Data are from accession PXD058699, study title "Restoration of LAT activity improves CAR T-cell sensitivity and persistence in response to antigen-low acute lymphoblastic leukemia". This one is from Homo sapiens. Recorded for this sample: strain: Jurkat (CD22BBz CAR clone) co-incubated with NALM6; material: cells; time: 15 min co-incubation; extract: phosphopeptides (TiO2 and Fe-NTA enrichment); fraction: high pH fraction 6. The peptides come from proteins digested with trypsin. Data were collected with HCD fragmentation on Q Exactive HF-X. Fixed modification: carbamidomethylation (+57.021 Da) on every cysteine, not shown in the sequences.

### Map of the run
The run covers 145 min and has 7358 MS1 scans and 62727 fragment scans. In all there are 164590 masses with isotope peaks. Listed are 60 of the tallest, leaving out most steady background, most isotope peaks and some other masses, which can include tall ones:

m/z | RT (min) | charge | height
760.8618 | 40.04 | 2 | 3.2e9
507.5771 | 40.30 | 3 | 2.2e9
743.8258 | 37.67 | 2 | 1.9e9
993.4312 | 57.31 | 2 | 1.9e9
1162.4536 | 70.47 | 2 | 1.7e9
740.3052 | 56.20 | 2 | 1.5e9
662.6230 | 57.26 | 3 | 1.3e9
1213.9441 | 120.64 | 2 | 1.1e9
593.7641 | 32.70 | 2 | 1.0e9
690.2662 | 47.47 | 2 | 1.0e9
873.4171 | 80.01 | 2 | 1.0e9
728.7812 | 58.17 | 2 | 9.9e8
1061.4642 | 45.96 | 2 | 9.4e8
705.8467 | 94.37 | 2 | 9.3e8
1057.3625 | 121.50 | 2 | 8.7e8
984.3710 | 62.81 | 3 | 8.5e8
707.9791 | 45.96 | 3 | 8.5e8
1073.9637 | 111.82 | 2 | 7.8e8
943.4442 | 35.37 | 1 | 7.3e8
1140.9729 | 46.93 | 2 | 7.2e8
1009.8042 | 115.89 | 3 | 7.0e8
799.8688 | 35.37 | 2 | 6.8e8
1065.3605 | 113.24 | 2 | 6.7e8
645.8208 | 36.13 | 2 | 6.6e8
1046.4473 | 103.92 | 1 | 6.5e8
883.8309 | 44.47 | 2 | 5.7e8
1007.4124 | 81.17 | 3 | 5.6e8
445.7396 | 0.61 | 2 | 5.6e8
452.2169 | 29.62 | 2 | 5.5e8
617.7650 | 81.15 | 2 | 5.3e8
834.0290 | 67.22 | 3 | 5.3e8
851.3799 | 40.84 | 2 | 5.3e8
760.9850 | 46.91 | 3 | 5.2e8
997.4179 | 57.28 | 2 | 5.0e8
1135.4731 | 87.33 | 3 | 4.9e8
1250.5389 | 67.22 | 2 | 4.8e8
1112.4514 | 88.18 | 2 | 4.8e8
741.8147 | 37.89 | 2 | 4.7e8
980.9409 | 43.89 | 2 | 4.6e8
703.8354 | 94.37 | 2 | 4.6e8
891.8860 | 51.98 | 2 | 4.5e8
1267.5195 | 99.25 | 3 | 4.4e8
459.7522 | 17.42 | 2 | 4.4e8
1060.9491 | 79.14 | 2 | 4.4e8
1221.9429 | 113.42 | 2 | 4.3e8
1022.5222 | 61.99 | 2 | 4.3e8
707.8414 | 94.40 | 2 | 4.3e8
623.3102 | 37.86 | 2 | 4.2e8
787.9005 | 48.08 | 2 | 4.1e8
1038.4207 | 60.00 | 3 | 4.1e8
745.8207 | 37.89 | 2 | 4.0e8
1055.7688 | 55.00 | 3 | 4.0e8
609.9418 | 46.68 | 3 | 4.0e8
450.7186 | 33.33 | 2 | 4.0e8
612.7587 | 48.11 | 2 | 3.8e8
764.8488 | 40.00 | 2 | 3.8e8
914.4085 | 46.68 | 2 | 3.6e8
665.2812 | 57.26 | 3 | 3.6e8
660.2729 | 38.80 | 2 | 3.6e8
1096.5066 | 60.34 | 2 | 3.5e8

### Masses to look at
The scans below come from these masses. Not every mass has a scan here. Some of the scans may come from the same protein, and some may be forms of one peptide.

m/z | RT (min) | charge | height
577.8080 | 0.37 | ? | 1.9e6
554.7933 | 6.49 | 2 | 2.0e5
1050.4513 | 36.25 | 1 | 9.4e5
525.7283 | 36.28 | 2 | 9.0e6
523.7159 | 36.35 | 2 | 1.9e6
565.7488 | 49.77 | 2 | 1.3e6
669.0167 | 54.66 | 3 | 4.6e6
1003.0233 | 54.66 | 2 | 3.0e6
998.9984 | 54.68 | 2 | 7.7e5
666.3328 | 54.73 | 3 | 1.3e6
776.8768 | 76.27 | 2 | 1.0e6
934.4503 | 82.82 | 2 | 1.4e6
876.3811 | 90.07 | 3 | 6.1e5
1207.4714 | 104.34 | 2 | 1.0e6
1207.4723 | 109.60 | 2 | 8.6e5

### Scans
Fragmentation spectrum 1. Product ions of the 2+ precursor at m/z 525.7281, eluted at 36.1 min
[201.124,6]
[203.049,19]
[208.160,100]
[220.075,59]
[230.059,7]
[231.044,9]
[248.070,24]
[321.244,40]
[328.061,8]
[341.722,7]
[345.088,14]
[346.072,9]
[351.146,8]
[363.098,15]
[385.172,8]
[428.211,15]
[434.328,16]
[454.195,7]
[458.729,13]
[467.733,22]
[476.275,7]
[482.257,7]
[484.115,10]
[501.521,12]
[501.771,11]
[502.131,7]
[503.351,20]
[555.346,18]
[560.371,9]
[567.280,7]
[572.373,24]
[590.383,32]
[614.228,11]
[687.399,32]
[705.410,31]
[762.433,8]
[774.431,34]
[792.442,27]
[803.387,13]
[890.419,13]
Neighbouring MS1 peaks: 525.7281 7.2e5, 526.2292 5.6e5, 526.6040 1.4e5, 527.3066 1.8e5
Best match: CSDSS(ph)LLGK(+4) (0.90) / CSDS(ph)SLLGK(+4) (0.05)
Peak identities (top candidate): 208.16 is y2, 321.24 is y3, 434.33 is y4, 803.39 is y7, 890.42 is y8, 248.07 is b2, 363.10 is b3, 503.35 is y5-H3PO4, 590.38 is y6-H3PO4, 705.41 is y7-H3PO4, 792.44 is y8-H3PO4, 230.06 is b2-H2O, 345.09 is b3-H2O, 220.08 is a2

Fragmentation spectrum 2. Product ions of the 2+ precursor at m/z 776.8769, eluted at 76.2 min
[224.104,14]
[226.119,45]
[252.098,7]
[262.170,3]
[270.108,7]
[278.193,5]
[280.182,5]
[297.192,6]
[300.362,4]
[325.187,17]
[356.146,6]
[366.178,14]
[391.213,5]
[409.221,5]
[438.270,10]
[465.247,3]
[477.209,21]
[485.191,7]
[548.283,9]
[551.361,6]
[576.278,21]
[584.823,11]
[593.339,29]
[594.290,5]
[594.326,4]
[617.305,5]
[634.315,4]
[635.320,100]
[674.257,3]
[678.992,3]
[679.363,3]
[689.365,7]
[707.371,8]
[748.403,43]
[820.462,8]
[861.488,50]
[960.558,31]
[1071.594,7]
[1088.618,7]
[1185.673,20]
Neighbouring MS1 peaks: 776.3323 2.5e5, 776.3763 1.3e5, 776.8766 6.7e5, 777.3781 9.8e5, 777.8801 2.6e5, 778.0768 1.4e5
Best match: ES(ph)APQVLLPEEEK(+4) (0.99)
Peak identities: 280.18 is y2, 409.22 is y3, 635.32 is y5, 748.40 is y6, 861.49 is y7, 960.56 is y8, 1088.62 is y9, 1185.67 is y10, 593.34 is y10++, 262.17 is y2-H2O, 391.21 is y3-H2O, 617.31 is y5-H2O, 1071.59 is y9-NH3, 584.82 is y10-NH3++, 270.11 is b3-H3PO4, 594.29 is b6-H3PO4, 674.26 is b6-H2O, 707.37 is b7-H3PO4, 820.46 is b8-H3PO4, 226.12 is PQ internal, 325.19 is PQV internal, 356.15 is PEE internal, 438.27 is PQVL internal, 485.19 is PEEE internal, 551.36 is PQVLL internal

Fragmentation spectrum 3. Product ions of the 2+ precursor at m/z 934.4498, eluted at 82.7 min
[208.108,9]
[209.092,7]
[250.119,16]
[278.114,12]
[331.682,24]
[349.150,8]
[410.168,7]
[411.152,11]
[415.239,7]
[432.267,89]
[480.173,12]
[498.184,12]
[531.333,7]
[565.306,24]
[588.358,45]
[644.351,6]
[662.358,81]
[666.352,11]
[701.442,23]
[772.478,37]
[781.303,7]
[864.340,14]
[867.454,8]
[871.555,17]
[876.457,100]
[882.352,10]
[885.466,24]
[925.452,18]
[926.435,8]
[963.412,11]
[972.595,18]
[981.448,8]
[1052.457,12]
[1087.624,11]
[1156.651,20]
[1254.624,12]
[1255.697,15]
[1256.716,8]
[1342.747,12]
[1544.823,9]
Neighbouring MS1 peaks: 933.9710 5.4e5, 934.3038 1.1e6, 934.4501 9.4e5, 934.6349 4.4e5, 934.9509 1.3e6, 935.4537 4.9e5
Best match: QPSDSVS(ph)DTVALGVPGPR(+6) (0.99)
Peak identities: 432.27 is y4, 531.33 is y5, 588.36 is y6, 701.44 is y7, 772.48 is y8, 871.56 is y9, 972.60 is y10, 1087.62 is y11, 1254.62 is y12, 415.24 is y4-NH3, 1156.65 is y12-H3PO4, 1342.75 is y14-H3PO4, 208.11 is b2-H2O, 209.09 is b2-NH3, 410.17 is b4-H2O, 411.15 is b4-NH3, 498.18 is b5-NH3, 885.47 is prec-H3PO4++, 925.45 is prec-H2O++

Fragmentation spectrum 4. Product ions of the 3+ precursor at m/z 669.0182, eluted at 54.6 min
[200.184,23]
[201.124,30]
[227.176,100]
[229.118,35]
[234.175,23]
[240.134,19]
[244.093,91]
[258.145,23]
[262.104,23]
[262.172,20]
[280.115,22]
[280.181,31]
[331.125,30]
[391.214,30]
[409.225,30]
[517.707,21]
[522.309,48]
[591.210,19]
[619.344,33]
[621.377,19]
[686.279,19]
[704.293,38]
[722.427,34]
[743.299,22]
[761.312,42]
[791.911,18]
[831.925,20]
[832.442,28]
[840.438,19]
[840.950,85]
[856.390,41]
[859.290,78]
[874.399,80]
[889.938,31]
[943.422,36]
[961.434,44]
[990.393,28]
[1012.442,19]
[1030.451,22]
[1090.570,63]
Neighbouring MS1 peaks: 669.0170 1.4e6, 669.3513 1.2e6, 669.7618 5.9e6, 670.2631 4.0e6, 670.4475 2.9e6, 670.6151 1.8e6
Best match: IIVEETK(+4)S(ph)NGQTVIEEK(+4) (0.80) / IIVEETK(+4)SNGQT(ph)VIEEK(+4) (0.05)
Peak identities (top candidate): 280.18 is y2, 409.23 is y3, 522.31 is y4, 621.38 is y5, 722.43 is y6, 889.94 is y15++, 227.18 is b2, 262.17 is y2-H2O, 391.21 is y3-H2O, 1090.57 is y10-H3PO4, 840.95 is y15-H3PO4++

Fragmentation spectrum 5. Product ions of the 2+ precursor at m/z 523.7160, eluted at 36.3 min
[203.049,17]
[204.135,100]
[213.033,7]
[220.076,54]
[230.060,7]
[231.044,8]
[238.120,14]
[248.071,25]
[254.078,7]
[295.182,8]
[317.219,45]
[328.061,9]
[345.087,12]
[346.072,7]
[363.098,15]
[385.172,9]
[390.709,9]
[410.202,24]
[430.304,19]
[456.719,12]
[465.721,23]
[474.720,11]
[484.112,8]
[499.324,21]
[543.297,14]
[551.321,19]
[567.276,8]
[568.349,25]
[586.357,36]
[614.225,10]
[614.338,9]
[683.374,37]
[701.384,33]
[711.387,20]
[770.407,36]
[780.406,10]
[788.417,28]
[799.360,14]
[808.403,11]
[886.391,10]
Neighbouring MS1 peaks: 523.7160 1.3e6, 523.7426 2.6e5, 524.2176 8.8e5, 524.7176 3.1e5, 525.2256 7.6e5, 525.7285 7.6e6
Against scan 1, the neutral mass is about 4.02 Da lighter. Recurring here: that scan's b2 and b3. Moved by the same mass: that scan's y2 to 204.14, y3 to 317.22, y4 to 430.30, y7 to 799.36, y8 to 886.39.
Best match: CSDSS(ph)LLGK (0.95) / CSDS(ph)SLLGK (0.05)
Peak identities (top candidate): 204.14 is y2, 317.22 is y3, 430.30 is y4, 799.36 is y7, 886.39 is y8, 248.07 is b2, 363.10 is b3, 499.32 is y5-H3PO4, 586.36 is y6-H3PO4, 701.38 is y7-H3PO4, 788.42 is y8-H3PO4, 230.06 is b2-H2O, 345.09 is b3-H2O, 220.08 is a2

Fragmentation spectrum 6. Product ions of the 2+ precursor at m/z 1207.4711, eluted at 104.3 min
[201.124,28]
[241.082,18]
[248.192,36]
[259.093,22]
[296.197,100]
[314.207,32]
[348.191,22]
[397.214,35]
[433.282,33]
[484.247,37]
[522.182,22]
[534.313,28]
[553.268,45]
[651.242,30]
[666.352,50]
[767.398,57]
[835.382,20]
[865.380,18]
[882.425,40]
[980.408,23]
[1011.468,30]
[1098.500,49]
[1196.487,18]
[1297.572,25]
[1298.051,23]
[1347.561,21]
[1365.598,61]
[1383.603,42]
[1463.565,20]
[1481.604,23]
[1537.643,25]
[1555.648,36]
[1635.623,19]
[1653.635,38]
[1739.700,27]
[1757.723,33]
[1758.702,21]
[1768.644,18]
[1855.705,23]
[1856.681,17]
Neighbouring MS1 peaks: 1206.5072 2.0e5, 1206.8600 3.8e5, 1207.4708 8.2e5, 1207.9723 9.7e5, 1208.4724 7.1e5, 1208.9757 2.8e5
Best match: LSLFSDGDS(ph)SESEDTLS(ph)SSER(+6) (0.60) / LSLFSDGDSS(ph)ESEDTLS(ph)SSER(+6) (0.30) / LSLFSDGDS(ph)SESEDTLSS(ph)SER(+6) (0.05)
Peak identities (top candidate): 397.21 is y3, 484.25 is y4, 651.24 is y5, 865.38 is y7, 980.41 is y8, 1196.49 is y10, 201.12 is b2, 314.21 is b3, 835.38 is b8, 553.27 is y5-H3PO4, 666.35 is y6-H3PO4, 767.40 is y7-H3PO4, 882.43 is y8-H3PO4, 1011.47 is y9-H3PO4, 1098.50 is y10-H3PO4, 1653.64 is y15-H3PO4, 1768.64 is y16-H3PO4, 1855.71 is y17-H3PO4, 296.20 is b3-H2O, 348.19 is SLF internal

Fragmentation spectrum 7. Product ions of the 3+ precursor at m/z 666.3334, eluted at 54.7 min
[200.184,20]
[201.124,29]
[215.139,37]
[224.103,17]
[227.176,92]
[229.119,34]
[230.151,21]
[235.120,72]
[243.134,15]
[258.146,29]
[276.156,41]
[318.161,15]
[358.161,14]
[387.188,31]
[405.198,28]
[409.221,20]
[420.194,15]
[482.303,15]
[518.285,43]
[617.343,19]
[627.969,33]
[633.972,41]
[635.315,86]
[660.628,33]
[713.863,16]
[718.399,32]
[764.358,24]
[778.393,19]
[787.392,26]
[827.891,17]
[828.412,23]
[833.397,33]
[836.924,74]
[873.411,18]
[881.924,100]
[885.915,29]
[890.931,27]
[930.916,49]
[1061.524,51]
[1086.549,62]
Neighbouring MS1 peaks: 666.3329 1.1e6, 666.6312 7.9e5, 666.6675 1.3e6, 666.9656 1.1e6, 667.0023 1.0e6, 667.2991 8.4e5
Best match: IIVEETKS(ph)NGQTVIEEK (0.90)
Peak identities: 276.16 is y2, 405.20 is y3, 518.29 is y4, 718.40 is y6, 885.92 is y15++, 227.18 is b2, 258.15 is y2-H2O, 387.19 is y3-H2O, 1086.55 is y10-H3PO4, 787.39 is y14-H3PO4++, 836.92 is y15-H3PO4++, 358.16 is VEE internal

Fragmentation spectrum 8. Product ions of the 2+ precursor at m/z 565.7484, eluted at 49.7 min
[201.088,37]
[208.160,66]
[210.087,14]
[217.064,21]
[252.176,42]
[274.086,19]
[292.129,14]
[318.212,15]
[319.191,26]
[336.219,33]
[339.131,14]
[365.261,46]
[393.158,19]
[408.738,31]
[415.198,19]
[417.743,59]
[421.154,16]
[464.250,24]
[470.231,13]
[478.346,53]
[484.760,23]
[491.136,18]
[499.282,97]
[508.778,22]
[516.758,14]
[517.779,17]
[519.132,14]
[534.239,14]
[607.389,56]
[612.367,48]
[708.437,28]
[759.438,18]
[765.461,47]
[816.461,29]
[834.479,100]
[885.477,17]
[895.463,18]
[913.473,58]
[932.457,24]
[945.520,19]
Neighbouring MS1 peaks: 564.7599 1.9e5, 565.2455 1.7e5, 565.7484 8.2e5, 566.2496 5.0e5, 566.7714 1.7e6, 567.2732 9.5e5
Best match: M(ox)S(ph)GFIYQGK(+4) (0.99)
Peak identities: 208.16 is y2, 336.22 is y3, 499.28 is y4, 612.37 is y5, 759.44 is y6, 816.46 is y7, 519.13 is b4, 319.19 is y3-NH3, 885.48 is y8-H3PO4, 217.06 is b2-H3PO4, 274.09 is b3-H3PO4, 421.15 is b4-H3PO4, 534.24 is b5-H3PO4, 491.14 is a4, 516.76 is prec-H3PO4++

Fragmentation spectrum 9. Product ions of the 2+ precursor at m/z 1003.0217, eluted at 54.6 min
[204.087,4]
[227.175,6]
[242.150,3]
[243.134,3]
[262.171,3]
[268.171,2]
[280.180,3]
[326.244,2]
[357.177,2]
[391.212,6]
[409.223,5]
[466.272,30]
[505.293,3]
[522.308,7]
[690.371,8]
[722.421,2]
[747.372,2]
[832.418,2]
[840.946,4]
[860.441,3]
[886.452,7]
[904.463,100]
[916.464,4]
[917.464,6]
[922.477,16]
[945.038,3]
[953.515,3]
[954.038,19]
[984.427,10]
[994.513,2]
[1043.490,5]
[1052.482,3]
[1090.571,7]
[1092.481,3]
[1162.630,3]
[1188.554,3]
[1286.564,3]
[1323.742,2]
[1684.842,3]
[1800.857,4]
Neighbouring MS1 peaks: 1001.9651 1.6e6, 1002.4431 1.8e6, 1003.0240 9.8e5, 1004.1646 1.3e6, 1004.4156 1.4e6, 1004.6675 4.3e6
Best match: IIVEETK(+4)S(ph)NGQTVIEEK(+4) (0.95)
Peak identities: 280.18 is y2, 409.22 is y3, 522.31 is y4, 722.42 is y6, 1188.55 is y10, 227.18 is b2, 326.24 is b3, 262.17 is y2-H2O, 391.21 is y3-H2O, 1090.57 is y10-H3PO4, 1323.74 is y12-H3PO4, 840.95 is y15-H3PO4++, 954.04 is prec-H3PO4++, 994.51 is prec-NH3++

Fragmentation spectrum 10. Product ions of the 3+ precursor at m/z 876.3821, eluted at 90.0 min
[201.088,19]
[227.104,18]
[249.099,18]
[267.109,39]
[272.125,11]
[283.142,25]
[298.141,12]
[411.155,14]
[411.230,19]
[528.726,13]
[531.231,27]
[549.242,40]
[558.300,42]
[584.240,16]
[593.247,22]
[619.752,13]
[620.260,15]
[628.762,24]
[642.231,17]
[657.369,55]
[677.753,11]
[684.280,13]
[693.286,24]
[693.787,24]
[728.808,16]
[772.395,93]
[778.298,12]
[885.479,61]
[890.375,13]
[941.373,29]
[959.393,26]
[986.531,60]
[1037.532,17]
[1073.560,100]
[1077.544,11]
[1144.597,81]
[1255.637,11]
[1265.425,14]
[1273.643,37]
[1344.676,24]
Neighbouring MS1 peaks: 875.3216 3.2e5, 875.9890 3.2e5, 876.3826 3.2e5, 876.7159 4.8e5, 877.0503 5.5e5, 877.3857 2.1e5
Best match: EHPGQPEDS(ph)PEAEASTLDVFTER(+6) (0.99)
Peak identities: 411.23 is y3, 558.30 is y4, 657.37 is y5, 772.40 is y6, 885.48 is y7, 986.53 is y8, 1073.56 is y9, 1144.60 is y10, 1273.64 is y11, 1344.68 is y12, 267.11 is b2, 549.24 is b5, 642.23 is b11++, 677.75 is b12++, 1255.64 is y11-H2O, 249.10 is b2-H2O, 531.23 is b5-H2O, 959.39 is b9-H3PO4, 528.73 is b10-H3PO4++, 593.25 is b11-H3PO4++, 628.76 is b12-H3PO4++, 693.29 is b13-H3PO4++, 728.81 is b14-H3PO4++, 201.09 is EA internal, 227.10 is PE internal, 272.13 is AEA internal, 283.14 is PGQ internal, 298.14 is PEA internal, 693.79 is b13-H3PO4++ isotope

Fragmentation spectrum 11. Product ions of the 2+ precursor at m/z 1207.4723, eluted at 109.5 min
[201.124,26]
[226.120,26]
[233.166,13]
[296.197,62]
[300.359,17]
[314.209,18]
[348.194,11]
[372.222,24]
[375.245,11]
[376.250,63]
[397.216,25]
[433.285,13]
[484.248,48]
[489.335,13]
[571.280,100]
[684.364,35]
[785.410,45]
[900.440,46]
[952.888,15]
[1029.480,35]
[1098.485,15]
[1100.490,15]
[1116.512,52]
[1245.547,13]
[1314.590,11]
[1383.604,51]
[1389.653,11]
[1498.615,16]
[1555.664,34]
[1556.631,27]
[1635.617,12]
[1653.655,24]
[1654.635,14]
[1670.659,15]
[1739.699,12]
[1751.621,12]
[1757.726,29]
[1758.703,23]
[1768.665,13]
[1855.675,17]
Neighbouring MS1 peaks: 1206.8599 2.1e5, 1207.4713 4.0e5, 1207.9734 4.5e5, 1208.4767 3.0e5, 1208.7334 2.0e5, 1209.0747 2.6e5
Best match: LSLFSDGDS(ph)S(ph)ESEDTLSSSER(+6) (0.90)
Peak identities: 397.22 is y3, 484.25 is y4, 571.28 is y5, 684.36 is y6, 785.41 is y7, 900.44 is y8, 1029.48 is y9, 1116.51 is y10, 1245.55 is y11, 1751.62 is y15, 201.12 is b2, 314.21 is b3, 1314.59 is y12-H3PO4, 1768.67 is y16-H3PO4, 1855.68 is y17-H3PO4, 296.20 is b3-H2O, 348.19 is SLF internal

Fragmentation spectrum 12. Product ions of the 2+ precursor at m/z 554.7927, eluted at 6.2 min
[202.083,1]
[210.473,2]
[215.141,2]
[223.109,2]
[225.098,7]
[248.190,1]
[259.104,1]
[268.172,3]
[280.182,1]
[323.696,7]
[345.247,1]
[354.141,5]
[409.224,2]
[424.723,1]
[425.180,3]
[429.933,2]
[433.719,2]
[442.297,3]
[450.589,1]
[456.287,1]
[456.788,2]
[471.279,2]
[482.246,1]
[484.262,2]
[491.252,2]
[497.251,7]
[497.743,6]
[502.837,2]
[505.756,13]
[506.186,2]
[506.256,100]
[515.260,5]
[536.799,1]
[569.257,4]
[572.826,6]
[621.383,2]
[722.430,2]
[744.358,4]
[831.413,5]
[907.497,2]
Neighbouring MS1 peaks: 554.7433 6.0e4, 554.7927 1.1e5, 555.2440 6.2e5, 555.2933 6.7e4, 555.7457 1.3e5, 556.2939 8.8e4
Compared with scan 9, this peptide measures about 896.46 Da lighter. Shared peaks include scan 9's y2, y3 and y6.
Best match: SNGQTVIEEK(+4) (0.75)
Peak identities: 280.18 is y2, 409.22 is y3, 621.38 is y5, 722.43 is y6, 907.50 is y8, 202.08 is b2, 259.10 is b3

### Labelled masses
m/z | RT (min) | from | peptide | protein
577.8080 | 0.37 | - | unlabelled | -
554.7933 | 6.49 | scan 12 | SNGQTVIEEK(+4) (uncertain) | ARHGEF7 (or a close relative), if the peptide is right
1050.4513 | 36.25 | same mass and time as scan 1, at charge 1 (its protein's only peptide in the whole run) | CSDSS(ph)LLGK(+4) (site uncertain) | MIS18A (rests on one peptide)
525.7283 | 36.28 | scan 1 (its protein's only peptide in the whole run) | CSDSS(ph)LLGK(+4) (site uncertain) | MIS18A (rests on one peptide)
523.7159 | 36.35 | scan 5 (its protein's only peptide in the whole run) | CSDSS(ph)LLGK (site uncertain) | MIS18A (rests on one peptide)
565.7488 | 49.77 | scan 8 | M(ox)S(ph)GFIYQGK(+4) | ARHGEF7 (or a close relative)
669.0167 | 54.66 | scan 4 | IIVEETK(+4)S(ph)NGQTVIEEK(+4) (site uncertain) | ARHGEF7 (or a close relative)
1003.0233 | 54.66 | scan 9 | IIVEETK(+4)S(ph)NGQTVIEEK(+4) | ARHGEF7 (or a close relative)
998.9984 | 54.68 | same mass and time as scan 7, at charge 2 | IIVEETKS(ph)NGQTVIEEK | ARHGEF7 (or a close relative)
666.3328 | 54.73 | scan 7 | IIVEETKS(ph)NGQTVIEEK | ARHGEF7 (or a close relative)
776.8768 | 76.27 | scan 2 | ES(ph)APQVLLPEEEK(+4) | ARHGEF7 (or a close relative)
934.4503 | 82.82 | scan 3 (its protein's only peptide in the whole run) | QPSDSVS(ph)DTVALGVPGPR(+6) | PACS2 (rests on one peptide)
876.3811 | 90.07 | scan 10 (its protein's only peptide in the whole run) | EHPGQPEDS(ph)PEAEASTLDVFTER(+6) | PACS2 (rests on one peptide)
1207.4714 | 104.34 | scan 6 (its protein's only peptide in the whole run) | LSLFSDGDS(ph)SESEDTLS(ph)SSER(+6) (site uncertain) | VRK3 (rests on one peptide)
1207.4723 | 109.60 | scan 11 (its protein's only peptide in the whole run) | LSLFSDGDS(ph)S(ph)ESEDTLSSSER(+6) | VRK3 (rests on one peptide)

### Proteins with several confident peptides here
- Scans 2, 4, 7, 8 and 9: 3 peptides of Isoform 1 of Rho guanine nucleotide exchange factor 7 (ARHGEF7, Q14155-1). These scans cover residues 339-347 and 559-588 of its 646 residues. Each could also come from a close relative. Scan 12 may belong here too.
- Scans 3 and 10: 2 peptides of Phosphofurin acidic cluster sorting protein 2 (PACS2, Q86VP3). These scans cover residues 364-404 of its 889 residues.